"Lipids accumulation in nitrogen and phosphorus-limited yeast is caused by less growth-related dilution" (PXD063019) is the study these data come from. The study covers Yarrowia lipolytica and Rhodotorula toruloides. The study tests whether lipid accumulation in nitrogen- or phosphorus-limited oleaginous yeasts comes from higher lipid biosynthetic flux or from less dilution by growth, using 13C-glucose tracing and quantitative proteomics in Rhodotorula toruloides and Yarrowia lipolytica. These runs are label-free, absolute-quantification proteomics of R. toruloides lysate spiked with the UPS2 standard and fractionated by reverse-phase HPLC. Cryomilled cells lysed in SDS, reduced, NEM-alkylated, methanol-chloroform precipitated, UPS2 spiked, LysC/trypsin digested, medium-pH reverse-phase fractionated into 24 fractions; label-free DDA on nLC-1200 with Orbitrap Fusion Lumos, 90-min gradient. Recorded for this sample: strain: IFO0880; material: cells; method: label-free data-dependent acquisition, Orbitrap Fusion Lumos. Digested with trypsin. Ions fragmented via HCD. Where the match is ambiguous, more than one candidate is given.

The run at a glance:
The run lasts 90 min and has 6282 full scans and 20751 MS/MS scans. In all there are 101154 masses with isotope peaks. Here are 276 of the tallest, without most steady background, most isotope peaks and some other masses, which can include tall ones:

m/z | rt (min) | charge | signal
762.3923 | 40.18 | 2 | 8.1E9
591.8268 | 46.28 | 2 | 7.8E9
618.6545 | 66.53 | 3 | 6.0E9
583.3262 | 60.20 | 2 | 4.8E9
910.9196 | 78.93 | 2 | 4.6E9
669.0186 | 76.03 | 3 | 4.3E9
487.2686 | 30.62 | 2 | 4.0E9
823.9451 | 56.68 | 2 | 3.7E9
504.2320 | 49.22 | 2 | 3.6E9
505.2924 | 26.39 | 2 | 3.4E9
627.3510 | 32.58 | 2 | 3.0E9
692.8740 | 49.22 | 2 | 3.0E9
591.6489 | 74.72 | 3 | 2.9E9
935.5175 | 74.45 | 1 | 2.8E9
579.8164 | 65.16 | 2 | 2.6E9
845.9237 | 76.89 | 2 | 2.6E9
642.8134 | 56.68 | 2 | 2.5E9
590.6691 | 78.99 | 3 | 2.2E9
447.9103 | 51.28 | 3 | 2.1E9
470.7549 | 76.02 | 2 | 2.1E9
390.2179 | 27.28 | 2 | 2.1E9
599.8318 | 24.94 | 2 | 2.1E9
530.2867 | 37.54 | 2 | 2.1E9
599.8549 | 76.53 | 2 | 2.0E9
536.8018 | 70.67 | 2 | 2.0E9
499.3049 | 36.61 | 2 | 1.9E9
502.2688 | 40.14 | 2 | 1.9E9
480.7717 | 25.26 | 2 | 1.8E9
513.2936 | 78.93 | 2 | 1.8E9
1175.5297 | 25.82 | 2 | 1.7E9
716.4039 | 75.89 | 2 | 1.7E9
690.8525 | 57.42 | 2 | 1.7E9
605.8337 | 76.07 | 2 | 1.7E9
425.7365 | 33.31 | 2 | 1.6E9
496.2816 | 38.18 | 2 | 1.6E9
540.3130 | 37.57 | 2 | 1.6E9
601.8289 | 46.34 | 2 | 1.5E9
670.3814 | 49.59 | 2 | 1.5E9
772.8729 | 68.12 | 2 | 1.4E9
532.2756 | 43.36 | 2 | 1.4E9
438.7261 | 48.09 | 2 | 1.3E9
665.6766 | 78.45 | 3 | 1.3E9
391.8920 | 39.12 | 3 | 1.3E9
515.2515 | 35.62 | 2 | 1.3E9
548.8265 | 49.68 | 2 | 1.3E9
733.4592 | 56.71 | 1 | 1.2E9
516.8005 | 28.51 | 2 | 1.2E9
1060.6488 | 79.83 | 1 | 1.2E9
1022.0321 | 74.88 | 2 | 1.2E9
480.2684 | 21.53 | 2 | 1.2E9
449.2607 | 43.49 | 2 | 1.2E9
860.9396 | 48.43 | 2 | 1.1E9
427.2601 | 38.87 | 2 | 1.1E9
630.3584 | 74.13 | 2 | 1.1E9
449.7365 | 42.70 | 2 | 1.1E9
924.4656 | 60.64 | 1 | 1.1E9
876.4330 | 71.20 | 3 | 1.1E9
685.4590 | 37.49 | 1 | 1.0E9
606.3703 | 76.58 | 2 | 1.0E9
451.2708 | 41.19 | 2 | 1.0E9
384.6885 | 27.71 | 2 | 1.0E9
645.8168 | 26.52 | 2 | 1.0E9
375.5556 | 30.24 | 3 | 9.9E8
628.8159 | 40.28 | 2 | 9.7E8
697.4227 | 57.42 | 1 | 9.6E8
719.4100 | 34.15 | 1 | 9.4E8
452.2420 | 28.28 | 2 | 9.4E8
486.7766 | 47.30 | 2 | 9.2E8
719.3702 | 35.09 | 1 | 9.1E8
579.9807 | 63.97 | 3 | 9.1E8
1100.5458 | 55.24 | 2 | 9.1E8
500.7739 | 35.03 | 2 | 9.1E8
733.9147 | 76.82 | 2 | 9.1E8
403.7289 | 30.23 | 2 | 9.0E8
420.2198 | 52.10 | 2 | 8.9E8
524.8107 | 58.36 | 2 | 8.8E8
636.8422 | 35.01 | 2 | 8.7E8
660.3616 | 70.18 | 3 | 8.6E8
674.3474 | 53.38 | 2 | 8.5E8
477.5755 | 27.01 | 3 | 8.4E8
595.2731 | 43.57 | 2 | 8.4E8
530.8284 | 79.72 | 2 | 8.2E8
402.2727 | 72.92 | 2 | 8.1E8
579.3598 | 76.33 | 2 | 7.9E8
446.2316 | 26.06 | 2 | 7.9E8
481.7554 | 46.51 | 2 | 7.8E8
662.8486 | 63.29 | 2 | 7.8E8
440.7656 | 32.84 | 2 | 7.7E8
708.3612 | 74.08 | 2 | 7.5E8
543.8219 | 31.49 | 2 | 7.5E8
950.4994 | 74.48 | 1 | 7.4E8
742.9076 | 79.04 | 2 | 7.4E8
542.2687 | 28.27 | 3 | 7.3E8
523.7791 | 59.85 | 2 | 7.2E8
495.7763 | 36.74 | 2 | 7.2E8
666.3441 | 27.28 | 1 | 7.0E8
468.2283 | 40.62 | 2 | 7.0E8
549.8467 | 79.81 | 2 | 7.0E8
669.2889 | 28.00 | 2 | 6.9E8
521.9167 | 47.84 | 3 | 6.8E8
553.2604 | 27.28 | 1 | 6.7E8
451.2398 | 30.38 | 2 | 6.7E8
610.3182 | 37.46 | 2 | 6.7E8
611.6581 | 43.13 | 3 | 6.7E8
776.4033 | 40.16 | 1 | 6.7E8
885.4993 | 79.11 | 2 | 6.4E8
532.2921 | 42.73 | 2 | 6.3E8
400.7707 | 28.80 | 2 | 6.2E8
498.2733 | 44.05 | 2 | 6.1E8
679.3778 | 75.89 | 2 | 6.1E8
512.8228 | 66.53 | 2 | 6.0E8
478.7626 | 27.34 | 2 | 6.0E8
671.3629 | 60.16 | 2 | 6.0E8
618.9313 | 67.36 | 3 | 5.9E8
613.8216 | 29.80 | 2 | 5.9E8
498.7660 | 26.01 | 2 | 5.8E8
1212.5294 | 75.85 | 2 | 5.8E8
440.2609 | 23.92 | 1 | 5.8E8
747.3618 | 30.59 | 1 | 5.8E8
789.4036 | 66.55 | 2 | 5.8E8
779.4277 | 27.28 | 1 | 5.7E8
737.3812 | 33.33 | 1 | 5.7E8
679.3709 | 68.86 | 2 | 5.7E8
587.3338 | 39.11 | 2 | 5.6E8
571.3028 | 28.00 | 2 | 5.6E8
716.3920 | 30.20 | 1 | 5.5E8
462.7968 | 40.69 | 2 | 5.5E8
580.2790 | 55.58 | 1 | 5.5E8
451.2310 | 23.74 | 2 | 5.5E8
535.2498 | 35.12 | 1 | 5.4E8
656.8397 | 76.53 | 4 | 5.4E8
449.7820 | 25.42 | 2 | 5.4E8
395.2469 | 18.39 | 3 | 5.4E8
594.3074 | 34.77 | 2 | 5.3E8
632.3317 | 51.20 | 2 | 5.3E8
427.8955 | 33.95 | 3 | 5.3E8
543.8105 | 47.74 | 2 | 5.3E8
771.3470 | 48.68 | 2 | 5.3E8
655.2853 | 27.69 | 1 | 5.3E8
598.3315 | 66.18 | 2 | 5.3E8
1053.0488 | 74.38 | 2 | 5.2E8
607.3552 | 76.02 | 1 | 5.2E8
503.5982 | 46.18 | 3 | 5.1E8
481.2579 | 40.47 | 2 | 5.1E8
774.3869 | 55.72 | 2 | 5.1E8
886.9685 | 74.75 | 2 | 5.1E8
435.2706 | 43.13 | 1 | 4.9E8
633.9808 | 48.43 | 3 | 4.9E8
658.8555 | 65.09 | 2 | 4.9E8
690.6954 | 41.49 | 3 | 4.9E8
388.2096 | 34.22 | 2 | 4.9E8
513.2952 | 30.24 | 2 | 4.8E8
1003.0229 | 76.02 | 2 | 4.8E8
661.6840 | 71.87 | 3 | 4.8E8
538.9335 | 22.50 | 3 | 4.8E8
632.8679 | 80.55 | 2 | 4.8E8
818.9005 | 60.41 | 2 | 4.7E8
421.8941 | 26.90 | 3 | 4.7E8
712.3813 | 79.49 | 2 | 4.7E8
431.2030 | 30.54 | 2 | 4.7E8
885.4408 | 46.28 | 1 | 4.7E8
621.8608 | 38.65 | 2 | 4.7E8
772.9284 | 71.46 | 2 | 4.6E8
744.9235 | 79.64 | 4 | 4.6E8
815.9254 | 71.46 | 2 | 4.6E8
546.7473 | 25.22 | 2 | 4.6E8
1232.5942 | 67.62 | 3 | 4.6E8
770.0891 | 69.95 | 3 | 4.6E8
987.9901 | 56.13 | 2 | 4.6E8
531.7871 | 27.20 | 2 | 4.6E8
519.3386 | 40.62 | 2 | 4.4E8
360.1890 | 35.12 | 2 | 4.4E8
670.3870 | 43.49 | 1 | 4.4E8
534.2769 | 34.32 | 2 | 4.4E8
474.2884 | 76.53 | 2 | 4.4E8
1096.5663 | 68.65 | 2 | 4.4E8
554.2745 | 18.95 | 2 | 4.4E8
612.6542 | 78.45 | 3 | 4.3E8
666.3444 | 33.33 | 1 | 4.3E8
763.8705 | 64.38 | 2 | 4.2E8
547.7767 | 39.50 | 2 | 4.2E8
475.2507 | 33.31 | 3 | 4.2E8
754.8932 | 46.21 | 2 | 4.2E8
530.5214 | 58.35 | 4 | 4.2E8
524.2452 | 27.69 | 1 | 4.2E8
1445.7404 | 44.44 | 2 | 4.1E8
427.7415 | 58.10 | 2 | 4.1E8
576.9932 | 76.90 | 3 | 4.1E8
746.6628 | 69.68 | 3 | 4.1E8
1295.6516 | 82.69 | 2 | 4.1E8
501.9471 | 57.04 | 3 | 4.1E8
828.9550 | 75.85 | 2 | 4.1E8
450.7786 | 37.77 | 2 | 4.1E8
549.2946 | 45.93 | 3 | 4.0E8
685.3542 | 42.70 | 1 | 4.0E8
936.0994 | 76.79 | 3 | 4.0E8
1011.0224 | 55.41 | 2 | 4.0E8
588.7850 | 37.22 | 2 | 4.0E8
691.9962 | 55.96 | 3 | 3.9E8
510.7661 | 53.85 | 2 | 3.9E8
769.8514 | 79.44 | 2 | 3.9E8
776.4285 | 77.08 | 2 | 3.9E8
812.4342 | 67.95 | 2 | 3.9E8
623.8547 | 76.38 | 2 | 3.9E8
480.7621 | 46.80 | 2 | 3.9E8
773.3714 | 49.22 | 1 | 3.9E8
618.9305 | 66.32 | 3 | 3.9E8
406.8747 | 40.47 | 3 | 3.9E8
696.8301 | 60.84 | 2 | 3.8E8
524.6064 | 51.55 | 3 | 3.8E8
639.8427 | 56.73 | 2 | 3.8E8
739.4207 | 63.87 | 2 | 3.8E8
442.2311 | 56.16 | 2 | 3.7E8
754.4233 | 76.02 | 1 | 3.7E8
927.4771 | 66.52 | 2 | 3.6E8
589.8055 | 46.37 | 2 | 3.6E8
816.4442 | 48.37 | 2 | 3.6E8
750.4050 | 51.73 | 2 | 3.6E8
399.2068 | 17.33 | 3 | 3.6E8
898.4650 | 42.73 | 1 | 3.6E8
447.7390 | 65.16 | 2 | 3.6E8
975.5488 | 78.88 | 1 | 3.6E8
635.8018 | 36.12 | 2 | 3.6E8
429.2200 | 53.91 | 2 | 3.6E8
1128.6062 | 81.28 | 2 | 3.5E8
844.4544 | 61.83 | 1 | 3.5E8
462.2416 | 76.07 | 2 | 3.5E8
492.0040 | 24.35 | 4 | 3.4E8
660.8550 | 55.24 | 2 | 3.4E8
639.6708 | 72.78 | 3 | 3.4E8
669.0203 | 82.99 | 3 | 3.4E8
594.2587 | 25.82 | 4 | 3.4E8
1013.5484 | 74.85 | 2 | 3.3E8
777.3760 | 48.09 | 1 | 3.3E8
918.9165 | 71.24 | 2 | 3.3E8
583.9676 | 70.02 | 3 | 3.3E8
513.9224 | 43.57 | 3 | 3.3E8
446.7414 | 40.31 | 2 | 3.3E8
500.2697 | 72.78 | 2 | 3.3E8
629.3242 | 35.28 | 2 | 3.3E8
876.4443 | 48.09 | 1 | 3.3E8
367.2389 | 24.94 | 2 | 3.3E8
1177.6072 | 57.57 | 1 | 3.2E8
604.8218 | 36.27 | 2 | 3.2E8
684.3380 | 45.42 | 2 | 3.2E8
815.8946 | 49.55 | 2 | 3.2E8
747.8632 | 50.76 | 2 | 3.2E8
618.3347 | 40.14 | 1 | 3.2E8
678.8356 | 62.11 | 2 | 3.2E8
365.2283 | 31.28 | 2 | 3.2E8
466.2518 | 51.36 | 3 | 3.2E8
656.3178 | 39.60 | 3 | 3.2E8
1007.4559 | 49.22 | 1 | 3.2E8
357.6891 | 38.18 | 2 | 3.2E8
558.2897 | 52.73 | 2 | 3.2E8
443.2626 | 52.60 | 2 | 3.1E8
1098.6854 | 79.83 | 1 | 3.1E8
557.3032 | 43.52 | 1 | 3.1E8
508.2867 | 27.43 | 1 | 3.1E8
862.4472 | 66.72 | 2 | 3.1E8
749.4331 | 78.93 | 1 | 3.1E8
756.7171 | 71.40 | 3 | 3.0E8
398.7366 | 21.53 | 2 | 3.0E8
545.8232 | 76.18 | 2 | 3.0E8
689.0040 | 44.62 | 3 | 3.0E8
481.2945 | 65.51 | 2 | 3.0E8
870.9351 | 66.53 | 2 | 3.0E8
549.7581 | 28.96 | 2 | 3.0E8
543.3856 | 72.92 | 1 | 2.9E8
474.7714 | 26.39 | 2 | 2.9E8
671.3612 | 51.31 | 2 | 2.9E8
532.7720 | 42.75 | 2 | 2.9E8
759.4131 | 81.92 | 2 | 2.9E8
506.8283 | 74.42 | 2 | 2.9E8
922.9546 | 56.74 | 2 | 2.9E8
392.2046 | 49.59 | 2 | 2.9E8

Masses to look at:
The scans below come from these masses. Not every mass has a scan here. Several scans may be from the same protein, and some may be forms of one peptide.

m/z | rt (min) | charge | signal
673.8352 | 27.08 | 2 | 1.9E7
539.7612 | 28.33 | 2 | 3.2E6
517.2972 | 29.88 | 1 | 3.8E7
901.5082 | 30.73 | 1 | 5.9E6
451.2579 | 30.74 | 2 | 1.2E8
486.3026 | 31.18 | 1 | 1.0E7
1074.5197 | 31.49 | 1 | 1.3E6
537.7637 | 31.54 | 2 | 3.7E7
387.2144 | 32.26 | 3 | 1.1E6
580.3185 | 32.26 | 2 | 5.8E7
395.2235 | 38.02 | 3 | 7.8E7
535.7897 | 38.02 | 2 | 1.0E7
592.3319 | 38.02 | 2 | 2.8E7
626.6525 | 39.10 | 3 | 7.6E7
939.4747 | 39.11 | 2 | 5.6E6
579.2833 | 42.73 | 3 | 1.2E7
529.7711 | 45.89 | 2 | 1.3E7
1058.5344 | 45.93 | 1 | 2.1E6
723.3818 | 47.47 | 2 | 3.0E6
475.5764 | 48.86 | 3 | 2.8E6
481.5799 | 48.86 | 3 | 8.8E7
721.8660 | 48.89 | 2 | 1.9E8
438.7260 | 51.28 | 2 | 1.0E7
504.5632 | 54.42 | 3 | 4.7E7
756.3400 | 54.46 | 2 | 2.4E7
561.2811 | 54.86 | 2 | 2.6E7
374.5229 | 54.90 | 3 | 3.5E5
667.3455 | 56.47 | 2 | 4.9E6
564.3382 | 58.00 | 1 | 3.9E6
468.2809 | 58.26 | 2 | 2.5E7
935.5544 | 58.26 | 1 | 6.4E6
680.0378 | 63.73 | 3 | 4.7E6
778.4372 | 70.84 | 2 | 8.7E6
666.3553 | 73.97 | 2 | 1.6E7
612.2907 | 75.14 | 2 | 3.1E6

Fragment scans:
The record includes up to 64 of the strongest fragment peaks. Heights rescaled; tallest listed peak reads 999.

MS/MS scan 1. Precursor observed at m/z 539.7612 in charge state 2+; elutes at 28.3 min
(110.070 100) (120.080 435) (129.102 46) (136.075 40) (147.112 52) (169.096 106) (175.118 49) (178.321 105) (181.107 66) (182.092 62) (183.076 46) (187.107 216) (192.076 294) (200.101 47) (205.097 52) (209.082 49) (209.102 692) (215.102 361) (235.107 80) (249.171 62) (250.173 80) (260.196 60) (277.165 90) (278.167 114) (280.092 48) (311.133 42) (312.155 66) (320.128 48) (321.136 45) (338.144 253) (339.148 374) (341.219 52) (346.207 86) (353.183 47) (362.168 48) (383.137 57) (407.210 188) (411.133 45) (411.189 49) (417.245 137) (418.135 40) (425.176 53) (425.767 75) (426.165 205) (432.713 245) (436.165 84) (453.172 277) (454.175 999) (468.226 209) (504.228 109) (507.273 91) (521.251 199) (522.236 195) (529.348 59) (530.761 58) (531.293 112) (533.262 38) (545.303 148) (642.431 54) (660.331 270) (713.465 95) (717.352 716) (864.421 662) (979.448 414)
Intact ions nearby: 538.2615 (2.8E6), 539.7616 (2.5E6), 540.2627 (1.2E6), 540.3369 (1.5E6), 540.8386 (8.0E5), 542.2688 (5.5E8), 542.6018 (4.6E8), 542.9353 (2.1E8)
Shortlist:
  VDFGDQAGAAK, probability 99%
What each peak is:
Imm-F: 120.08
y1-H2O+: 129.10
y1+: 147.11
a2+: 187.11
internal AGA: 200.10
b2+: 215.10
y4+: 346.21
b3+: 362.17
y5+: 417.25
y9++: 432.71
parent-H2O++: 530.76
y6+: 545.30
y7+: 660.33
y8+: 717.35
y9+: 864.42
y10+: 979.45

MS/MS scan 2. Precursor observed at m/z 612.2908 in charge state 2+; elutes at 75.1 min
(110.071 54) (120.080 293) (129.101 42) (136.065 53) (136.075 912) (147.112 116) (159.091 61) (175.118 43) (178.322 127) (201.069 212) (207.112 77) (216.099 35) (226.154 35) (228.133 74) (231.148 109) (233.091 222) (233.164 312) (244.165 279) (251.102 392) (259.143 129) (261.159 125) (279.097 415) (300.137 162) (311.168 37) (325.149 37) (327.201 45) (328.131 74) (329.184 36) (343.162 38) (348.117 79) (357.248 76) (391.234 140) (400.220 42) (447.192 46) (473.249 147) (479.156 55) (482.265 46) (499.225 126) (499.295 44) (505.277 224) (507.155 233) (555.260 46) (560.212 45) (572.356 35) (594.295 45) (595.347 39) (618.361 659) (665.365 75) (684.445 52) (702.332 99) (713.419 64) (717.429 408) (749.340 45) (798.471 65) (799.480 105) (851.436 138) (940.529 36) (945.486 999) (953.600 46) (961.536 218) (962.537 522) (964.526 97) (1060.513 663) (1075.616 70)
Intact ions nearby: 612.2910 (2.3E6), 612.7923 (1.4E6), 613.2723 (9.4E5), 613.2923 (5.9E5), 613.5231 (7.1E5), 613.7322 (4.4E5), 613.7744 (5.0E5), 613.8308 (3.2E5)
Shortlist:
  YDC(+125.05)VINFPK, probability 99%
What each peak is:
Imm-F: 120.08
y1-H2O+: 129.10
Imm-Y: 136.08
y1+: 147.11
y2-H2O+: 226.15
internal IN: 228.13
y2+: 244.17
a2+: 251.10
b2+: 279.10
internal C(+125.05)V-CO: 300.14
internal VIN: 327.20
internal C(+125.05)V: 328.13
y3+: 391.23
y7++: 473.25
a3+: 479.16
y4+: 505.28
b3+: 507.16
internal C(+125.05)VIN: 555.26
y5+: 618.36
y6+: 717.43
y7+: 945.49
y8+: 1060.51

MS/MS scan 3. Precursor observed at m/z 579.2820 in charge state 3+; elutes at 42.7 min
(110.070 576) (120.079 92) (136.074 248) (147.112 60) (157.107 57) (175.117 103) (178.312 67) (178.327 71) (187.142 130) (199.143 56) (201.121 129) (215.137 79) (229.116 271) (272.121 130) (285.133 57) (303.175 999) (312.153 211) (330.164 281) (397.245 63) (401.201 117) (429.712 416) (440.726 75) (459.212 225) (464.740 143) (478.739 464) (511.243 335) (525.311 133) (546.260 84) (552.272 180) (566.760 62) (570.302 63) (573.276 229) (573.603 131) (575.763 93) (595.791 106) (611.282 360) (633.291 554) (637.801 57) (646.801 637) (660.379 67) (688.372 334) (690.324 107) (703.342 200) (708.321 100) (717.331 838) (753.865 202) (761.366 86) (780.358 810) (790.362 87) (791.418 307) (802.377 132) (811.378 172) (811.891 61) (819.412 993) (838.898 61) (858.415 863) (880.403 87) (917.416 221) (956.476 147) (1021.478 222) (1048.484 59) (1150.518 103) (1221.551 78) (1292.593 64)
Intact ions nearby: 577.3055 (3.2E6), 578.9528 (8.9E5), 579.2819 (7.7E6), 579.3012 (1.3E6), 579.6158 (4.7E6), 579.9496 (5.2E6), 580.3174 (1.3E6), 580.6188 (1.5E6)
Shortlist:
  RPLSAYMHFSQDQR, probability 99%
What each peak is:
Imm-H: 110.07
Imm-F: 120.08
Imm-Y: 136.07
y1-H2O+: 157.11
y1+: 175.12
internal LS: 201.12
internal HF: 285.13
y2+: 303.18
b7-H2O++: 401.20
y7++: 459.21
b8++: 478.74
b5+: 525.31
y4+: 546.26
b9++: 552.27
parent-H2O+++: 573.28
parent-NH3+++: 573.60
b10++: 595.79
y5+: 633.29
a6+: 660.38
b6+: 688.37
b12-H2O++: 708.32
b12++: 717.33
y6+: 780.36
y13++: 790.36
a7+: 791.42
b7+: 819.41
y7+: 917.42
b8+: 956.48

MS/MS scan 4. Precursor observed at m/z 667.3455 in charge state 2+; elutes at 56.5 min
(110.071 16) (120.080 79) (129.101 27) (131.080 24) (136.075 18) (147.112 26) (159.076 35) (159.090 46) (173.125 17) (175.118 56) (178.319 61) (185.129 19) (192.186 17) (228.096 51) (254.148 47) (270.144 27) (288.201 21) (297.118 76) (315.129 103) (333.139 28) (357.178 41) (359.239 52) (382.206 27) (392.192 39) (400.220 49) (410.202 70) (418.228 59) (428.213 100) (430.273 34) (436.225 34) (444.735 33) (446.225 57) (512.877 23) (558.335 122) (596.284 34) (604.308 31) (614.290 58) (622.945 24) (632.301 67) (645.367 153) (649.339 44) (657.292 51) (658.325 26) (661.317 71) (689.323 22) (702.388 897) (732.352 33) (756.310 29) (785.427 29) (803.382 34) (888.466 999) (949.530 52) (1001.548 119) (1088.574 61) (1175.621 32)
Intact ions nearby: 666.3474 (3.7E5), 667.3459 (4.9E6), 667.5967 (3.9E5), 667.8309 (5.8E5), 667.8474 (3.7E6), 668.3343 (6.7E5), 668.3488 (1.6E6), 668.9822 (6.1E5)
Shortlist:
  ASSSLWGSGAAALR, probability 99%
What each peak is:
a2+: 131.08
b2+: 159.08
Imm-W: 159.09
y1+: 175.12
internal AL: 185.13
b3-H2O+: 228.10
y2+: 288.20
b4-H2O+: 315.13
b4+: 333.14
y3+: 359.24
a5+: 418.23
b5-H2O+: 428.21
y4+: 430.27
y9-NH3++: 436.23
y9++: 444.74
b5+: 446.23
y6+: 558.34
a6+: 604.31
b6-H2O+: 614.29
b6+: 632.30
y7+: 645.37
b7+: 689.32
y8+: 702.39
y9+: 888.47
y10+: 1001.55
y11+: 1088.57
y12+: 1175.62

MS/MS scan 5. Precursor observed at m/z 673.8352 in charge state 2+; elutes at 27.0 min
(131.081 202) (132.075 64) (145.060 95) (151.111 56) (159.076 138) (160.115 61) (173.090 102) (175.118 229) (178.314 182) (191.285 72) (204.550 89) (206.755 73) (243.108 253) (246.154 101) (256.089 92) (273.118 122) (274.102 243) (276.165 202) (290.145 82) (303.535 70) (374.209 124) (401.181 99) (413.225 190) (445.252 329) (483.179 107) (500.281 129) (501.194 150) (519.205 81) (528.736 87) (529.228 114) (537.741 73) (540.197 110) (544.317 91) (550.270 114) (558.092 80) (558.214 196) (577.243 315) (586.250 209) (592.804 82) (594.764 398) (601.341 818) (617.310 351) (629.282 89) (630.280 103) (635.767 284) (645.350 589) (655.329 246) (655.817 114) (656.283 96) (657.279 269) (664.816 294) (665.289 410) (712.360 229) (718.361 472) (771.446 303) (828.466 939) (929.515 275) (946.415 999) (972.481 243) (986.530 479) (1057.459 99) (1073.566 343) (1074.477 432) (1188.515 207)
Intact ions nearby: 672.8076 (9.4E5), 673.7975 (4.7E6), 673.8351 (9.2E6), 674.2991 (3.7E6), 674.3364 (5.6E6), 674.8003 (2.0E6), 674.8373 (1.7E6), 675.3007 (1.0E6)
Shortlist:
  SGESGTGVAGVAQAR, probability 99%
What each peak is:
b2+: 145.06
y1+: 175.12
y2+: 246.15
b3-H2O+: 256.09
b3+: 274.10
y3+: 374.21
y4+: 445.25
b6-H2O+: 501.19
b6+: 519.21
y5+: 544.32
b7-H2O+: 558.21
y13-H2O++: 592.80
y6+: 601.34
b8-H2O+: 657.28
y8+: 771.45
y9+: 828.47
y10+: 929.52
y11+: 986.53
y12+: 1073.57

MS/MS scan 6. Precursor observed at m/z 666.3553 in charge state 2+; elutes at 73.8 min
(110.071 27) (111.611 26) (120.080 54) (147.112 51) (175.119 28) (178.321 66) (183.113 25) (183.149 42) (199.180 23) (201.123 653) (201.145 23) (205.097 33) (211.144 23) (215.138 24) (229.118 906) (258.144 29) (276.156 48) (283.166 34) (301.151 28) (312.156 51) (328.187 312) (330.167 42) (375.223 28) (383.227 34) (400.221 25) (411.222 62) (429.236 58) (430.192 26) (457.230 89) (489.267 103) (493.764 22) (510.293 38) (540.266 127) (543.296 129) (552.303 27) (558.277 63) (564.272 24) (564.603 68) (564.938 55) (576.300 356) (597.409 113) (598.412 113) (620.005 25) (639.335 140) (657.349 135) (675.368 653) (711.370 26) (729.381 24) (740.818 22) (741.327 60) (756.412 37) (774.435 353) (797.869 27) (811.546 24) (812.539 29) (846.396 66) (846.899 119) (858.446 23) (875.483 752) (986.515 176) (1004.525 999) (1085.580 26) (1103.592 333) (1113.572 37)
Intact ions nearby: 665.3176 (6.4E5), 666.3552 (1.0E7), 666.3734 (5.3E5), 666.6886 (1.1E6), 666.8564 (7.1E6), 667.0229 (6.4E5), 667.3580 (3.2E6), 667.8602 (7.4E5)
Shortlist:
  DLVETVVSNVQ(+0.98)K, probability 99%
What each peak is:
y1+: 147.11
a2+: 201.12
b2+: 229.12
y2-H2O+: 258.14
y2+: 276.16
internal VSN: 301.15
internal VET-H2O: 312.16
b3+: 328.19
internal VET: 330.17
y3+: 375.22
internal VVSN: 400.22
y8-H2O++: 429.24
internal SNVQ(+0.98): 430.19
b4+: 457.23
y4+: 489.27
y9-H2O++: 493.76
b5-H2O+: 540.27
y10-H2O++: 543.30
y10++: 552.30
b5+: 558.28
y5+: 576.30
b6-H2O+: 639.34
b6+: 657.35
y6+: 675.37
b7+: 756.41
y7+: 774.44
y8+: 875.48
y9-H2O+: 986.52
y9+: 1004.53
y10-H2O+: 1085.58
y10+: 1103.59

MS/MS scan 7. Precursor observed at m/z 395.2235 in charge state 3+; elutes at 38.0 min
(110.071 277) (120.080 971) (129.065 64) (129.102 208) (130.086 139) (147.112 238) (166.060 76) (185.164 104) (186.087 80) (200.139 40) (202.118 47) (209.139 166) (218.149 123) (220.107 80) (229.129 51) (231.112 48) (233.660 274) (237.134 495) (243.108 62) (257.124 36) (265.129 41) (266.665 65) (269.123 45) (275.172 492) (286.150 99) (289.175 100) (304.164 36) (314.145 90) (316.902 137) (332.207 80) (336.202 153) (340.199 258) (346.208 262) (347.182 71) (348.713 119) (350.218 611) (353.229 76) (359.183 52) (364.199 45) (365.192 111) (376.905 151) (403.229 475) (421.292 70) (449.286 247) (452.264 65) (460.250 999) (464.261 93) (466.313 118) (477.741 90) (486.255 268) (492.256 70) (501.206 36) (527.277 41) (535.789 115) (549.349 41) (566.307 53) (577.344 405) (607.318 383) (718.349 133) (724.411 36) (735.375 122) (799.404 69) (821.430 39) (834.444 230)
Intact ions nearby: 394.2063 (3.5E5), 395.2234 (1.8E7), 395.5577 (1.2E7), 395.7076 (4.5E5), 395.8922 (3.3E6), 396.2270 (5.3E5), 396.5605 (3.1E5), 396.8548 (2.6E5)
Shortlist:
  LVHVQFGGAGAK, probability 99%
What each peak is:
Imm-H: 110.07
Imm-F: 120.08
internal GA: 129.07
y1-H2O+: 129.10
y1-NH3+: 130.09
y1+: 147.11
a2+: 185.16
internal GGA: 186.09
y2-H2O+: 200.14
y5++: 202.12
internal VH-CO: 209.14
y2+: 218.15
internal VH: 237.13
internal GGAG: 243.11
internal GAGA: 257.12
y3+: 275.17
b5++: 289.18
y7++: 304.16
b3-H2O+: 332.21
internal VHV: 336.20
y4+: 346.21
b3+: 350.22
internal HVQ: 365.19
y5+: 403.23
a4+: 421.29
b4+: 449.29
y6+: 460.25
internal VHVQ: 464.26
y10-NH3++: 477.74
y10++: 486.26
y11-NH3++: 527.28
y11++: 535.79
a5+: 549.35
b5+: 577.34
y7+: 607.32
y8-NH3+: 718.35
b6+: 724.41
y8+: 735.38
b8-NH3+: 821.43
y9+: 834.44

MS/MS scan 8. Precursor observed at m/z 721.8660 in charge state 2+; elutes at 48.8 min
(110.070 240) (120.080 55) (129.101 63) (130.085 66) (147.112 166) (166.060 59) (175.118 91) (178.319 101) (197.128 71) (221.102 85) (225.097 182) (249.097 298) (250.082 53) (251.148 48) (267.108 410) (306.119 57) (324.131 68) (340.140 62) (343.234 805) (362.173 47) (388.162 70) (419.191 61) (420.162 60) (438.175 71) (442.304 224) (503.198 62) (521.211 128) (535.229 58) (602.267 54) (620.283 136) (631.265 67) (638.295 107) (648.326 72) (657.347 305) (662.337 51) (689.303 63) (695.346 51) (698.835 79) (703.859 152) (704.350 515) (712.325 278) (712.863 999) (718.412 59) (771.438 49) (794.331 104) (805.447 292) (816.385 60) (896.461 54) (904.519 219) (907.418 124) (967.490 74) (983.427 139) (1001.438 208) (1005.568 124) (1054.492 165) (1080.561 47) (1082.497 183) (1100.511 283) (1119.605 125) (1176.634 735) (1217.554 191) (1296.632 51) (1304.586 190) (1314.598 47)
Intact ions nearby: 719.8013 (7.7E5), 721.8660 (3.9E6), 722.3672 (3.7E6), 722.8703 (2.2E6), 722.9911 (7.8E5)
Shortlist:
  EHGNTVSFEVPVK, probability 99%
What each peak is:
Imm-H: 110.07
Imm-F: 120.08
y1-H2O+: 129.10
y1-NH3+: 130.09
y1+: 147.11
internal VP: 197.13
b2-H2O+: 249.10
b2+: 267.11
b3-H2O+: 306.12
b3+: 324.13
y3+: 343.23
b4-H2O+: 420.16
b4+: 438.18
y4+: 442.30
b5-H2O+: 521.21
b6-H2O+: 620.28
b6+: 638.30
y12++: 657.35
parent-H2O++: 712.86
y6+: 718.41
y7+: 805.45
y8+: 904.52
b9-H2O+: 983.43
b9+: 1001.44
y9+: 1005.57
b10-H2O+: 1082.50
b10+: 1100.51
y10+: 1119.61
y11+: 1176.63
b12+: 1296.63

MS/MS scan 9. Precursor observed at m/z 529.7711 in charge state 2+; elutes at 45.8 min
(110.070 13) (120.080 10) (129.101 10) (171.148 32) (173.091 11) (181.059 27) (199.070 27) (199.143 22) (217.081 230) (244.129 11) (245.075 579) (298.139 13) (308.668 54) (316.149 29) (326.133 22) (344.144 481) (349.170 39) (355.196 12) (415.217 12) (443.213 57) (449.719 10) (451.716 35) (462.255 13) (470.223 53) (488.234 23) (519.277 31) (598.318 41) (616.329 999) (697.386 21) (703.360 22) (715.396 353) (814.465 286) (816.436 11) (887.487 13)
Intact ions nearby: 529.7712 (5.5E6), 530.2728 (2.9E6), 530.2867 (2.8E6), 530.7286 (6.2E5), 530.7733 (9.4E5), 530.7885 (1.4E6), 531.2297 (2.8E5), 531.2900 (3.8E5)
Shortlist:
  DEVVPGLSDK, probability 99%
What each peak is:
y1-H2O+: 129.10
internal VV-CO: 171.15
internal VV: 199.14
a2+: 217.08
y2-H2O+: 244.13
b2+: 245.08
y6++: 308.67
a3+: 316.15
b3-H2O+: 326.13
b3+: 344.14
y3+: 349.17
internal PGLS: 355.20
a4+: 415.22
b4+: 443.21
y4+: 462.26
internal PGLSD: 470.22
y5+: 519.28
y6-H2O+: 598.32
y6+: 616.33
y7-H2O+: 697.39
y7+: 715.40
y8+: 814.47

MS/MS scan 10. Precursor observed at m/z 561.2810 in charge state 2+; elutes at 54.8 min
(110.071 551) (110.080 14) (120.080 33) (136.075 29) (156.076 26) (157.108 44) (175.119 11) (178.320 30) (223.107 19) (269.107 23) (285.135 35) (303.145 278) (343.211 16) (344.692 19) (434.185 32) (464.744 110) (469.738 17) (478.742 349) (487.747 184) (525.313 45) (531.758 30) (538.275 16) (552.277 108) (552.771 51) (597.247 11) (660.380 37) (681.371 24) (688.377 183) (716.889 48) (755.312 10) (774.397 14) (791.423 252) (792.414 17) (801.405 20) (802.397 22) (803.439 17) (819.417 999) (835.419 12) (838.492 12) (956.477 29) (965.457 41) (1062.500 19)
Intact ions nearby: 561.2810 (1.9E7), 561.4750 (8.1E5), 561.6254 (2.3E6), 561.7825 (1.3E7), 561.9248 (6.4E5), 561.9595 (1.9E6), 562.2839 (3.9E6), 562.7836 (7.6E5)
Compared with scan 3, this peptide measures about 614.28 Da lighter. The peaks in common include scan 3's b5+, b6+, b7+, b8+ and b8++. Shifted by that mass: that scan's y7+ to 303.15 (y2+ here).
Shortlist:
  RPLSAYMHF, probability 99%
What each peak is:
Imm-H: 110.07
Imm-F: 120.08
Imm-Y: 136.08
internal MH: 269.11
y2-H2O+: 285.14
y2+: 303.15
b6++: 344.69
y3+: 434.19
b8-H2O++: 469.74
b8++: 478.74
b5+: 525.31
parent-H2O++: 552.28
parent-NH3++: 552.77
y4+: 597.25
a6+: 660.38
b6+: 688.38
y6+: 755.31
a7+: 791.42
b7-H2O+: 801.41
b7-NH3+: 802.40
b7+: 819.42
b8+: 956.48
y8+: 965.46

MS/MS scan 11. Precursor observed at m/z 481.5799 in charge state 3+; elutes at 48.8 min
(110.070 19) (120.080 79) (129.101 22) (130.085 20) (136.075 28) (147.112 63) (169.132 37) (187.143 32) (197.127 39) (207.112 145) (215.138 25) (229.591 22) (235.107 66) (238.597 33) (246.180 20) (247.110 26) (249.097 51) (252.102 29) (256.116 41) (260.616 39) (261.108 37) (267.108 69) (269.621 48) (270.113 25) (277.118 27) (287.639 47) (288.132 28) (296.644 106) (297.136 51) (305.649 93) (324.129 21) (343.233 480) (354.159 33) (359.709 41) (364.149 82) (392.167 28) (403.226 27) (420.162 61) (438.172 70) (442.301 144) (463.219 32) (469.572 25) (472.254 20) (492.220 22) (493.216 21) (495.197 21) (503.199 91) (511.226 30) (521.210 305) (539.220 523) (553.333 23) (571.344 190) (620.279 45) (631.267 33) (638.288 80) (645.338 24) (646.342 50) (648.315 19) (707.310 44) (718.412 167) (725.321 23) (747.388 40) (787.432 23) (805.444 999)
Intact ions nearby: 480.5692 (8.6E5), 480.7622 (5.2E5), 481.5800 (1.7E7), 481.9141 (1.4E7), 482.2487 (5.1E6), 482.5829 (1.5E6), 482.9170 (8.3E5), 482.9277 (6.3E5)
Same neutral mass as scan 8, in a different charge state and at about the same time. Shared peaks include that scan's b3+, b4+, b6+, y1+, y3+, y4+, y6+ and y7+.
Shortlist:
  EHGNTVSFEVPVK, probability 99%
What each peak is:
Imm-H: 110.07
Imm-F: 120.08
y1-H2O+: 129.10
y1-NH3+: 130.09
y1+: 147.11
internal VP-CO: 169.13
internal VP: 197.13
internal SF-CO: 207.11
internal SF: 235.11
y2+: 246.18
b2-H2O+: 249.10
b5-H2O++: 261.11
b2+: 267.11
b5++: 270.11
internal FE: 277.12
b3+: 324.13
y3+: 343.23
b7-H2O++: 354.16
y6++: 359.71
internal SFE: 364.15
y7++: 403.23
b4-H2O+: 420.16
b4+: 438.17
y4+: 442.30
internal VSFE: 463.22
a5+: 511.23
b5-H2O+: 521.21
b5+: 539.22
y5-H2O+: 553.33
y5+: 571.34
b6-H2O+: 620.28
b6+: 638.29
b7-H2O+: 707.31
y6+: 718.41
b7+: 725.32
y7-H2O+: 787.43
y7+: 805.44

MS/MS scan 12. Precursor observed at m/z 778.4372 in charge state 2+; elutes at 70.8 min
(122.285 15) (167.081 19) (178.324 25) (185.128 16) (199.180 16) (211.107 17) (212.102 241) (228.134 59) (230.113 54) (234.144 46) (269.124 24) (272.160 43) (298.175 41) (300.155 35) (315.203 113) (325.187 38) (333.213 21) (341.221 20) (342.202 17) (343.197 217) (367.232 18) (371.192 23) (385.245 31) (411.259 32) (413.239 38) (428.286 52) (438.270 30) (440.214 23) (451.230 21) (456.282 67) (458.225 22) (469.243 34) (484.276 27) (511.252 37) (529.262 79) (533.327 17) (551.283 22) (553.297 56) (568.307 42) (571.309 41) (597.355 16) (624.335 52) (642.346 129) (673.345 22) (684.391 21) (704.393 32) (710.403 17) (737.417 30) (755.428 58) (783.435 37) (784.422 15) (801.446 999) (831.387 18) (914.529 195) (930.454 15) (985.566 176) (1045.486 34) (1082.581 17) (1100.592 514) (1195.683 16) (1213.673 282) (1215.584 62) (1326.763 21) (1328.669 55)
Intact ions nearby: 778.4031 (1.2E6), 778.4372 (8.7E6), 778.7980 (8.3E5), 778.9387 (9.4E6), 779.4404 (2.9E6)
Shortlist:
  ASALIDALPGNSLVSK, probability 99%
What each peak is:
internal AL: 185.13
b3-H2O+: 212.10
b3+: 230.11
y2+: 234.14
internal PGN: 269.12
internal SAL: 272.16
internal IDA: 300.16
y3-H2O+: 315.20
b4-H2O+: 325.19
y3+: 333.21
internal LID: 342.20
b4+: 343.20
internal SALI: 385.25
internal ALID: 413.24
y4-H2O+: 428.29
b5-H2O+: 438.27
b5+: 456.28
internal PGNSL: 469.24
y5+: 533.33
b6-H2O+: 553.30
internal PGNSLV: 568.31
b6+: 571.31
b7-H2O+: 624.34
b7+: 642.35
y7+: 704.39
b8-H2O+: 737.42
b8+: 755.43
y8-H2O+: 783.44
y8-NH3+: 784.42
y8+: 801.45
y9+: 914.53
y10+: 985.57
y11-H2O+: 1082.58
y11+: 1100.59
y12+: 1213.67
y13+: 1326.76
Probable second peptide in the scan: VQIGLDVASSEFYK (2+, m/z 778.40): b2+ 228.13, b3+ 341.22, y7+ 831.39, y8+ 930.45, y9+ 1045.49, y11+ 1215.58, y12+ 1328.67

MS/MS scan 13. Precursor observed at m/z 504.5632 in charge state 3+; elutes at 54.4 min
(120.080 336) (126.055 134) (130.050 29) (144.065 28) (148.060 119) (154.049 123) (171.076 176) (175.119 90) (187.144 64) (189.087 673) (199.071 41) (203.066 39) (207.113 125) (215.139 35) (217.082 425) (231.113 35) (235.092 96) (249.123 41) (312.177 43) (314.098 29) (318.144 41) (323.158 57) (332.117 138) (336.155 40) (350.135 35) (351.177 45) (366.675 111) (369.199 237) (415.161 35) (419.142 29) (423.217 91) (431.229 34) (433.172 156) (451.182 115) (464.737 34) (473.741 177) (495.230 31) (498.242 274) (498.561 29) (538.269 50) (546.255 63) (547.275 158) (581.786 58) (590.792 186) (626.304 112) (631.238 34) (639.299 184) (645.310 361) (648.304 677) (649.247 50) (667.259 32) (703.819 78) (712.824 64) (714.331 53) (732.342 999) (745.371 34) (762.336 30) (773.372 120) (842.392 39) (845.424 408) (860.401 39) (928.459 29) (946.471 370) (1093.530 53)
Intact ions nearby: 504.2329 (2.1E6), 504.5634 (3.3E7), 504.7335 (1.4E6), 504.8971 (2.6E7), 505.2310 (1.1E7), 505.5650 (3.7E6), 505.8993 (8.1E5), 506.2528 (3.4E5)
Shortlist:
  SEDSFTLSFEGHR, probability 99%
What each peak is:
Imm-F: 120.08
y1+: 175.12
internal TL-CO: 187.14
a2+: 189.09
b2-H2O+: 199.07
internal DS: 203.07
internal TL: 215.14
b2+: 217.08
internal FT-H2O: 231.11
internal FT: 249.12
y2+: 312.18
b3-H2O+: 314.10
internal SFT-H2O: 318.14
y5++: 323.16
internal SFT: 336.16
internal DSF: 350.14
y6++: 366.68
y3+: 369.20
b4+: 419.14
y7++: 423.22
internal DSFT: 451.18
y8-H2O++: 464.74
y8++: 473.74
y4+: 498.24
parent-H2O+++: 498.56
y9-H2O++: 538.27
y9++: 547.28
y10-H2O++: 581.79
y10++: 590.79
y11-H2O++: 639.30
y5+: 645.31
y11++: 648.30
b6-H2O+: 649.25
b6+: 667.26
y12-H2O++: 703.82
y12++: 712.82
y6-H2O+: 714.33
y6+: 732.34
b7-H2O+: 762.34
y7+: 845.42
y8-H2O+: 928.46
y8+: 946.47
Probable second peptide in the scan: NVHFQFSE (2+, m/z 504.23): y1+ 148.06, y2+ 235.09, b3+ 351.18, b5+ 626.30, b6+ 773.37, b7+ 860.40

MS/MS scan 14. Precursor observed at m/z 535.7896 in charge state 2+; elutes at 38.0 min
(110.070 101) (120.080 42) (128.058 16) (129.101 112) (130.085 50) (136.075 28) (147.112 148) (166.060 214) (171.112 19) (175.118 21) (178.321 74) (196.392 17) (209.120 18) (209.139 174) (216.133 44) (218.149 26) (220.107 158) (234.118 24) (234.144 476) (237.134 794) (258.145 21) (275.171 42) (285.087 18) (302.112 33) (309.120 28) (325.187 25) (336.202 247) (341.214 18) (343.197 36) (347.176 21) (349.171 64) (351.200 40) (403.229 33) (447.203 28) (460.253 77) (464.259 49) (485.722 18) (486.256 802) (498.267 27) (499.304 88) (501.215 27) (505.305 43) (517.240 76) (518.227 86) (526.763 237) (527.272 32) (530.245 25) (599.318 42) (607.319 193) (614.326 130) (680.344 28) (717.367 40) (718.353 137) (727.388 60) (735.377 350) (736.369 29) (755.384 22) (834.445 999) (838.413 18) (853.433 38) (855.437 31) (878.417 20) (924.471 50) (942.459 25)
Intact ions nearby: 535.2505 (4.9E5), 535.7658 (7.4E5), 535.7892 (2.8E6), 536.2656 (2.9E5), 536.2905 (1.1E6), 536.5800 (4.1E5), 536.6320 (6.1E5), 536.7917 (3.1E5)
Relative to scan 7, this peptide measures about 113.08 Da lighter. The two peak together, so the shorter may have broken off the longer in the ion source. Shared peaks include that scan's y2+, y3+, y5+, y6+, y7+, y8+, y9+ and y10++. Moved by the same mass: that scan's b3+ to 237.13 (b2+ here), b4+ to 336.20 (b3+ here), b5+ to 464.26 (b4+ here).
Shortlist:
  VHVQFGGAGAK, probability 99%
What each peak is:
Imm-H: 110.07
Imm-F: 120.08
y1-H2O+: 129.10
y1-NH3+: 130.09
y1+: 147.11
a2+: 209.14
y2+: 218.15
b2+: 237.13
y3-NH3+: 258.15
y3+: 275.17
b3+: 336.20
y5+: 403.23
y6+: 460.25
b4+: 464.26
y10++: 486.26
parent-NH3++: 527.27
y7+: 607.32
y8-NH3+: 718.35
y8+: 735.38
y9+: 834.45
b9+: 853.43
b10+: 924.47

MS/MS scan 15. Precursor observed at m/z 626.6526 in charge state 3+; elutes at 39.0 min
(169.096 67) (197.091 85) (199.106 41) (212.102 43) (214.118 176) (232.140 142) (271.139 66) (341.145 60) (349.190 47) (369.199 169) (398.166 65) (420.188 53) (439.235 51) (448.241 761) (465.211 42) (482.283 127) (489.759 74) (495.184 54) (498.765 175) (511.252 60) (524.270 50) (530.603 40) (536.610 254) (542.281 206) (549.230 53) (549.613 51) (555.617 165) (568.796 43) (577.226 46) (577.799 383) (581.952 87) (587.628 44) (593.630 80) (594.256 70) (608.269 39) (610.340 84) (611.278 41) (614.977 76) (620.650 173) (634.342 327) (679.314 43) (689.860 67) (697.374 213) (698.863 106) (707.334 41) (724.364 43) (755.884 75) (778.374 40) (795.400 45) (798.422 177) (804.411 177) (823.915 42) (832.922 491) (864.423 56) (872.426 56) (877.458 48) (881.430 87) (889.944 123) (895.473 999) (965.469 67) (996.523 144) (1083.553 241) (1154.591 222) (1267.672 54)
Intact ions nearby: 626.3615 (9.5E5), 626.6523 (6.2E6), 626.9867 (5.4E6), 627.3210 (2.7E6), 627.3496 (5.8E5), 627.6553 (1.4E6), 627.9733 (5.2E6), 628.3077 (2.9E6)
Shortlist:
  VNGPNELASTPTSQLHGR, probability 99%
What each peak is:
b2-NH3+: 197.09
internal TP: 199.11
internal PN: 212.10
b2+: 214.12
y2+: 232.14
b3+: 271.14
internal PNE: 341.15
y6++: 349.19
y3+: 369.20
internal GPNE: 398.17
y8-H2O++: 439.24
y8++: 448.24
b5-NH3+: 465.21
y4+: 482.28
y9-H2O++: 489.76
y9++: 498.77
y15+++: 536.61
y10++: 542.28
y16+++: 555.62
y11-H2O++: 568.80
y11++: 577.80
y17+++: 593.63
b6-NH3+: 594.26
y5+: 610.34
b6+: 611.28
parent-H2O+++: 620.65
y12++: 634.34
y13-H2O++: 689.86
y6+: 697.37
y13++: 698.86
b7-NH3+: 707.33
b7+: 724.36
y14++: 755.88
b8-NH3+: 778.37
b8+: 795.40
y7+: 798.42
y15++: 804.41
b16++: 823.92
y16++: 832.92
b9-H2O+: 864.42
y8-H2O+: 877.46
y17-NH3++: 881.43
y17++: 889.94
y8+: 895.47
b10-H2O+: 965.47
y9+: 996.52
y10+: 1083.55
y11+: 1154.59
y12+: 1267.67

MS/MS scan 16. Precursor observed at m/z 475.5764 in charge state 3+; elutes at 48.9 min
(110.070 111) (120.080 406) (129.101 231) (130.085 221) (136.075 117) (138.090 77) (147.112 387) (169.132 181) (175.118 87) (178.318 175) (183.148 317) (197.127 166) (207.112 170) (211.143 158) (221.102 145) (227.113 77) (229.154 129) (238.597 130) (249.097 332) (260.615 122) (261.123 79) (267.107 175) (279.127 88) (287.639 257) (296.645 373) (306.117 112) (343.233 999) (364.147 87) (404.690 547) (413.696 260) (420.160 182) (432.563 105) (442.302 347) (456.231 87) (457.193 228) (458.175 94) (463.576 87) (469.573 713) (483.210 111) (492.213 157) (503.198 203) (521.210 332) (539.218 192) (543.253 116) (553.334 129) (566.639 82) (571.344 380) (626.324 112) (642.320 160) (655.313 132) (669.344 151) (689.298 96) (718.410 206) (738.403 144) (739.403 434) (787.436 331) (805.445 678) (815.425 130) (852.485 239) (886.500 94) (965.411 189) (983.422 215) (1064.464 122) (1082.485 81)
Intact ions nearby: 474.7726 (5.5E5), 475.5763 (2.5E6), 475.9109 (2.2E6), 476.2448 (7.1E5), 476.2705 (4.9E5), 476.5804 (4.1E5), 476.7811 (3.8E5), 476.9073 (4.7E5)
Shortlist: no peptide assigned

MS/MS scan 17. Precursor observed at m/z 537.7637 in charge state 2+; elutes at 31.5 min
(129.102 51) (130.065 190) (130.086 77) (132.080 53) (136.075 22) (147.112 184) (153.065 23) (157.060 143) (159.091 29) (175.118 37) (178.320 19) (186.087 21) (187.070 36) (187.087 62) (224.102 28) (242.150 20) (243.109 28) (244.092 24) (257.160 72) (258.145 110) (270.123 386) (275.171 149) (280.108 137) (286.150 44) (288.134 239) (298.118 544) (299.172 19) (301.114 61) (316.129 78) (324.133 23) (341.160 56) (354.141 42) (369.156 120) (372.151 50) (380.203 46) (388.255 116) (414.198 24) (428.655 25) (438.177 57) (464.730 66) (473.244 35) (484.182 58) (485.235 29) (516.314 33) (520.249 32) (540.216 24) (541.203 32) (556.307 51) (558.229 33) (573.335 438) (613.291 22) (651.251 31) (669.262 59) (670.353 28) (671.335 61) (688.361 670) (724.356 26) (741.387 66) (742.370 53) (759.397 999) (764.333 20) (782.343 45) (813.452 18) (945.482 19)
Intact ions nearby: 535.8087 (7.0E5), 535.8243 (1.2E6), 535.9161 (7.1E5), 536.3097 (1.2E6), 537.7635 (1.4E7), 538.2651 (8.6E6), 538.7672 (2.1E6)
Shortlist:
  EWADGQIQK, probability 99%
What each peak is:
y1-H2O+: 129.10
y1-NH3+: 130.09
y1+: 147.11
Imm-W: 159.09
internal GQ: 186.09
internal AD: 187.07
internal QI: 242.15
internal ADG: 244.09
y2-H2O+: 257.16
y2-NH3+: 258.15
y2+: 275.17
a2+: 288.13
b2-H2O+: 298.12
internal GQI: 299.17
internal DGQ: 301.11
b2+: 316.13
b3-H2O+: 369.16
internal ADGQ: 372.15
y7++: 380.20
y3+: 388.26
internal DGQI: 414.20
y8-NH3++: 464.73
y8++: 473.24
b4-H2O+: 484.18
y4+: 516.31
b5-H2O+: 541.20
y5-NH3+: 556.31
y5+: 573.34
b6-H2O+: 669.26
y6-H2O+: 670.35
y6-NH3+: 671.34
y6+: 688.36
y7-H2O+: 741.39
y7-NH3+: 742.37
y7+: 759.40
b7-H2O+: 782.34
y8+: 945.48

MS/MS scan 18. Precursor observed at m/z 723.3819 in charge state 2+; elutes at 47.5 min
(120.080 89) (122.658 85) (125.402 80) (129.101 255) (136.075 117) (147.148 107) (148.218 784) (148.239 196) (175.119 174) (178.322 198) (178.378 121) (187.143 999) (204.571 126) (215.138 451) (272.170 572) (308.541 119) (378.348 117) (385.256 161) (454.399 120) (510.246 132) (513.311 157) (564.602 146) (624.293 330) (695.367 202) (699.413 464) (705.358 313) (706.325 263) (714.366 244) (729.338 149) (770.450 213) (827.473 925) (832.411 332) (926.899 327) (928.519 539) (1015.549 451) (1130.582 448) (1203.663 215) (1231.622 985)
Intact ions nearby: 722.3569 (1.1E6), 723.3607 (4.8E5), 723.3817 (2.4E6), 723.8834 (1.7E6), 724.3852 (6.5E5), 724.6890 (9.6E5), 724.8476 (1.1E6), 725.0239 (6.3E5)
Shortlist:
  TITDSTGASVQIPR, probability 99%
What each peak is:
y1+: 175.12
a2+: 187.14
b2+: 215.14
y2+: 272.17
y3+: 385.26
y4+: 513.31
y6+: 699.41
parent-H2O++: 714.37
b8-H2O+: 729.34
y7+: 770.45
y8+: 827.47
y9+: 928.52
y10+: 1015.55
y11+: 1130.58
y12+: 1231.62

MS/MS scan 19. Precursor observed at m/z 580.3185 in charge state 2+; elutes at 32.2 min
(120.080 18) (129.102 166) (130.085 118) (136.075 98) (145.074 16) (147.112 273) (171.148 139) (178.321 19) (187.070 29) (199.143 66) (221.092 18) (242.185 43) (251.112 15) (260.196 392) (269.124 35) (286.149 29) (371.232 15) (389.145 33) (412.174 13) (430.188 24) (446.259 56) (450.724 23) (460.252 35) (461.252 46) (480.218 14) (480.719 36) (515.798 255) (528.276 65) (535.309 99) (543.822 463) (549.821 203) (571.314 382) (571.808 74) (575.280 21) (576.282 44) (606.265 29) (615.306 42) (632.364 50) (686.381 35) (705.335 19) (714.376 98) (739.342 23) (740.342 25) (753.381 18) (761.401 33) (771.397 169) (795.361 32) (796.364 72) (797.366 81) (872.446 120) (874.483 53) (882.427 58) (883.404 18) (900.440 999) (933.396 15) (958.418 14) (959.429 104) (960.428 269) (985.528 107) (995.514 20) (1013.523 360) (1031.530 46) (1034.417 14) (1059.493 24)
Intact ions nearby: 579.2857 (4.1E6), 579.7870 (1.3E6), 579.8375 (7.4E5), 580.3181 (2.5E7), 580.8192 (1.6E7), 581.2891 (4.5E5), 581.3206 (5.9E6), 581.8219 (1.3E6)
Shortlist:
  ERIESVGELK, probability 99%
What each peak is:
y1-H2O+: 129.10
y1-NH3+: 130.09
y1+: 147.11
internal GE: 187.07
y2-H2O+: 242.19
y2+: 260.20
b2-NH3+: 269.12
b2+: 286.15
y3-H2O+: 371.23
y4+: 446.26
b8++: 450.72
y9++: 515.80
b4+: 528.28
parent-H2O++: 571.31
parent-NH3++: 571.81
b5+: 615.31
y6+: 632.36
a6+: 686.38
b6+: 714.38
b7-H2O+: 753.38
y7+: 761.40
b7+: 771.40
a8+: 872.45
y8+: 874.48
b8-H2O+: 882.43
b8+: 900.44
a9+: 985.53
b9-H2O+: 995.51
b9+: 1013.52

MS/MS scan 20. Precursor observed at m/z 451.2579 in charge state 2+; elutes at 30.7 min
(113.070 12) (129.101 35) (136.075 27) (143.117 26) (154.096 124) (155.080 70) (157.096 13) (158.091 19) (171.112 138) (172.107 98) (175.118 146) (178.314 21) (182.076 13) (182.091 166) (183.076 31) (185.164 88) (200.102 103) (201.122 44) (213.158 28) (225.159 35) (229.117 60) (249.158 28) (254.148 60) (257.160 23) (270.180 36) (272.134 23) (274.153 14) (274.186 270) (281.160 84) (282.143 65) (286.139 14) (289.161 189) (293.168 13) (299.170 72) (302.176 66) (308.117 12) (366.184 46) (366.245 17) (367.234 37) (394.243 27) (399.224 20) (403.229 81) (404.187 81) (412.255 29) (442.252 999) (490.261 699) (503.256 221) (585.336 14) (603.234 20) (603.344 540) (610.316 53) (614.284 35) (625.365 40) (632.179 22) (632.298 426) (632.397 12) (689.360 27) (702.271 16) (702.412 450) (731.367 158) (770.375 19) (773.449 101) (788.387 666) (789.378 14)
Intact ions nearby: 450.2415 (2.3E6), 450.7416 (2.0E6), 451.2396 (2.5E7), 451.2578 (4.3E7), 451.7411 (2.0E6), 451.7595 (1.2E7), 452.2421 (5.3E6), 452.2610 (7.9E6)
Shortlist:
  QAVISEVR, probability 99%
What each peak is:
y1-NH3+: 158.09
a2+: 172.11
y1+: 175.12
b2-H2O+: 182.09
b2-NH3+: 183.08
internal VI-CO: 185.16
b2+: 200.10
internal IS: 201.12
internal VI: 213.16
internal EV: 229.12
y2-NH3+: 257.16
y2+: 274.19
b3-H2O+: 281.16
b3-NH3+: 282.14
y5-H2O++: 293.17
b3+: 299.17
y5++: 302.18
b4-H2O+: 394.24
y3+: 403.23
b4+: 412.26
parent-H2O++: 442.25
y4+: 490.26
y5-H2O+: 585.34
y5+: 603.34
b6-H2O+: 610.32
y6+: 702.41
y7+: 773.45
Probable second peptide in the scan: IGVEVDNR (2+, m/z 451.24): b2+ 171.11, b3+ 270.18, y2+ 289.16, b4+ 399.22, y3+ 404.19, y4+ 503.26, y5+ 632.30, y6+ 731.37, y7+ 788.39

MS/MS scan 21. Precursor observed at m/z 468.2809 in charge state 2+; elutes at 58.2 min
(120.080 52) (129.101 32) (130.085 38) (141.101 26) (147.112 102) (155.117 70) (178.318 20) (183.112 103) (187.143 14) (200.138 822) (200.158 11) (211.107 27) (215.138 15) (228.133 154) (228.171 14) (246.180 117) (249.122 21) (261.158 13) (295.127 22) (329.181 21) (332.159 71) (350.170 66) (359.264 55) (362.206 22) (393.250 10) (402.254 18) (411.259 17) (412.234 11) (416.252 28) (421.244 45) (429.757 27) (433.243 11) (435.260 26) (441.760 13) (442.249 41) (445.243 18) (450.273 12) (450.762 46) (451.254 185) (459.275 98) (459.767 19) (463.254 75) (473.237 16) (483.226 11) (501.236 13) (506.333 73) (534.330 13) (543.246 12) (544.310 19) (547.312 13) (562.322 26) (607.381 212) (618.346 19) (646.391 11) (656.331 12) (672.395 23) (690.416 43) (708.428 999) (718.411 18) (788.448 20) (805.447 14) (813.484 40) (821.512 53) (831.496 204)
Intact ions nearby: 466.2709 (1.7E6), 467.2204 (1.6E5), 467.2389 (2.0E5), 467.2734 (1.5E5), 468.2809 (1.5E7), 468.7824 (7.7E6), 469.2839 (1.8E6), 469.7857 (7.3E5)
Shortlist:
  NLTTFIVK, probability 99%
What each peak is:
Imm-F: 120.08
y1-H2O+: 129.10
y1-NH3+: 130.09
y1+: 147.11
internal LT-CO: 187.14
a2+: 200.14
b2-NH3+: 211.11
internal LT: 215.14
b2+: 228.13
y2-H2O+: 228.17
y2+: 246.18
internal TF: 249.12
internal FI: 261.16
b3+: 329.18
internal TTF-H2O: 332.16
internal TTF: 350.17
y3+: 359.26
internal TFI: 362.21
y7-H2O++: 402.25
y7++: 411.26
parent-H2O++: 459.28
parent-NH3++: 459.77
internal LTTF: 463.25
y4+: 506.33
y5+: 607.38
y6-H2O+: 690.42
y6+: 708.43
y7+: 821.51

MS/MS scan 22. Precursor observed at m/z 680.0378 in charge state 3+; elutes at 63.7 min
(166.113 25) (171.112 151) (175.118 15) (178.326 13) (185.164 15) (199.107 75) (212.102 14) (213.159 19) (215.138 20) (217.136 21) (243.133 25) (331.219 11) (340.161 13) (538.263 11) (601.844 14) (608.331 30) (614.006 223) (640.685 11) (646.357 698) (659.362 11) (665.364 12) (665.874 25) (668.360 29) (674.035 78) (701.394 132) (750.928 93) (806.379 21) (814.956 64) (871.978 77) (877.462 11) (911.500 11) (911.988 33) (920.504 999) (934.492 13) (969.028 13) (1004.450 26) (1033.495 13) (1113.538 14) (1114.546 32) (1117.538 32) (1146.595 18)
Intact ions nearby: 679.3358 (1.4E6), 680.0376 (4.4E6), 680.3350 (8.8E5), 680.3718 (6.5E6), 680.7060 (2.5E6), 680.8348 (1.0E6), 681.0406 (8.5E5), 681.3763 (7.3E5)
Shortlist:
  TPPNQVAQSALGVLTTERR, probability 99%
What each peak is:
y2++: 166.11
a2+: 171.11
y1+: 175.12
internal VL-CO: 185.16
b2+: 199.11
internal PN: 212.10
internal VL: 213.16
internal LT: 215.14
y2+: 331.22
internal PNQ: 340.16
b5+: 538.26
y11++: 601.84
y17+++: 614.01
y18+++: 646.36
y12++: 665.87
parent-H2O+++: 674.04
y13++: 701.39
y14++: 750.93
y15++: 814.96
y16++: 871.98
y17-H2O++: 911.50
y17-NH3++: 911.99
y17++: 920.50
y18++: 969.03
b12-H2O+: 1146.60

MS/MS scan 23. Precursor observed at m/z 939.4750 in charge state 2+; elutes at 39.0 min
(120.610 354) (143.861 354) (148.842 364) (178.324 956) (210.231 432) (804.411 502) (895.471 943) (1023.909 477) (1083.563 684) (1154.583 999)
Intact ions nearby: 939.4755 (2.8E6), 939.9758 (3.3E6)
The same neutral mass as scan 15, in a different charge state and at about the same time. Shared peaks include that scan's y8+, y10+, y11+ and y15++.
Shortlist:
  VNGPNELASTPTSQLHGR, probability 60%
What each peak is:
y15++: 804.41
y8+: 895.47
y10+: 1083.56
y11+: 1154.58

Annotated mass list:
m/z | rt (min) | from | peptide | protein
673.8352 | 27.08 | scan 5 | SGESGTGVAGVAQAR | K Homology domain-containing protein (A0A2T0ADL2)
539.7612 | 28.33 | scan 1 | VDFGDQAGAAK | K Homology domain-containing protein (A0A2T0ADL2)
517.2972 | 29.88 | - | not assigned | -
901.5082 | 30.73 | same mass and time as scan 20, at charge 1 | QAVISEVR | K Homology domain-containing protein (A0A2T0ADL2)
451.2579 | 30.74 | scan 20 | QAVISEVR | K Homology domain-containing protein (A0A2T0ADL2)
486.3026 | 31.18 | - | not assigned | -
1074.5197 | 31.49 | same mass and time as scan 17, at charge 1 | EWADGQIQK | ATP synthase subunit 4 (A0A0K3CEX5)
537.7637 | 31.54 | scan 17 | EWADGQIQK | ATP synthase subunit 4 (A0A0K3CEX5)
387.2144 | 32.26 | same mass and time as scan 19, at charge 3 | ERIESVGELK | ATP synthase subunit 4 (A0A0K3CEX5)
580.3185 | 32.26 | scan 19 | ERIESVGELK | ATP synthase subunit 4 (A0A0K3CEX5)
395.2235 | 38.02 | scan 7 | LVHVQFGGAGAK | K Homology domain-containing protein (A0A2T0ADL2)
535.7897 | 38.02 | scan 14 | VHVQFGGAGAK | K Homology domain-containing protein (A0A2T0ADL2)
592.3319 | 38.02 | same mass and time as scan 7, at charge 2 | LVHVQFGGAGAK | K Homology domain-containing protein (A0A2T0ADL2)
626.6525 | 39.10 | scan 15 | VNGPNELASTPTSQLHGR | Putative sphingosine hydroxylase (A0A0K3CDY7)
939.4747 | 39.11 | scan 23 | VNGPNELASTPTSQLHGR (uncertain) | Putative sphingosine hydroxylase (A0A0K3CDY7), if the peptide is right
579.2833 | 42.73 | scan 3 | RPLSAYMHFSQDQR | High mobility group box domain-containing protein (A0A2S9ZZ79)
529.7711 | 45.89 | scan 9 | DEVVPGLSDK | Putative sphingosine hydroxylase (A0A0K3CDY7)
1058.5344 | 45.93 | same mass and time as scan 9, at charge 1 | DEVVPGLSDK | Putative sphingosine hydroxylase (A0A0K3CDY7)
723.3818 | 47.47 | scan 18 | TITDSTGASVQIPR | K Homology domain-containing protein (A0A2T0ADL2)
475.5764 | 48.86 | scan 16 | not assigned | -
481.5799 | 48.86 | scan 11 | EHGNTVSFEVPVK | K Homology domain-containing protein (A0A2T0ADL2)
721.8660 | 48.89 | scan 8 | EHGNTVSFEVPVK | K Homology domain-containing protein (A0A2T0ADL2)
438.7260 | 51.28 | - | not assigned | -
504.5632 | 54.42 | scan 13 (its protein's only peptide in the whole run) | SEDSFTLSFEGHR | FGENESH: predicted gene_9.494 protein (A0A0K3CKT7) (rests on one peptide)
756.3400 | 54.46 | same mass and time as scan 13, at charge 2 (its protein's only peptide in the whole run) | SEDSFTLSFEGHR | FGENESH: predicted gene_9.494 protein (A0A0K3CKT7) (rests on one peptide)
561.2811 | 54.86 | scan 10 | RPLSAYMHF | High mobility group box domain-containing protein (A0A2S9ZZ79)
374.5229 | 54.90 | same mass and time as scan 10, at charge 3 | RPLSAYMHF | High mobility group box domain-containing protein (A0A2S9ZZ79)
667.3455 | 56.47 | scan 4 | ASSSLWGSGAAALR | K Homology domain-containing protein (A0A2T0ADL2)
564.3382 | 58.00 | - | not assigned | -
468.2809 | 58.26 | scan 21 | NLTTFIVK | K Homology domain-containing protein (A0A2T0ADL2)
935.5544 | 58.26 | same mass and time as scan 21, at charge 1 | NLTTFIVK | K Homology domain-containing protein (A0A2T0ADL2)
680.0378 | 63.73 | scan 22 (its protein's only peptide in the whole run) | TPPNQVAQSALGVLTTERR | BY PROTMAP: gi|472583813|gb|EMS21437.1| carnitine O-acetyltransferase [Rhodosporidium toruloides NP11] gi|647402230|emb|CDR48512.1| RHTO0S18e01684g1_1 [Rhodosporidium toruloides] (A0A0K3C9K2) (rests on one peptide)
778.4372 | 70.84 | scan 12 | ASALIDALPGNSLVSK | ATP synthase subunit 4 (A0A0K3CEX5)
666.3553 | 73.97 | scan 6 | DLVETVVSNVQ(+0.98)K | ATP synthase subunit 4 (A0A0K3CEX5)
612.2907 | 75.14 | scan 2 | YDC(+125.05)VINFPK | K Homology domain-containing protein (A0A2T0ADL2)

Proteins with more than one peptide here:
- Scans 1, 2, 4, 5, 7, 8, 11, 14, 18, 20 and 21: 10 peptides of K Homology domain-containing protein (AAT19DRAFT_13109, A0A2T0ADL2). These scans cover residues 91-104, 201-208, 257-270, 551-573, 691-702, 771-781, 845-853 and 898-910 of its 1363 residues.
- Scans 3 and 10: 2 peptides of High mobility group box domain-containing protein (AAT19DRAFT_10573, A0A2S9ZZ79). These scans cover residues 27-40 of its 135 residues.
- Scans 6, 12, 17 and 19: 4 peptides of ATP synthase subunit 4 (FGENESH: predicted gene_6.276, A0A0K3CEX5). These scans cover residues 36-51, 100-108, 126-135 and 199-210 of its 238 residues.
- Scans 9 and 15: 2 peptides of Putative sphingosine hydroxylase (FGENESH: predicted gene_7.195, A0A0K3CDY7). These scans cover residues 32-41 and 330-347 of its 357 residues. Scan 23 may belong here too.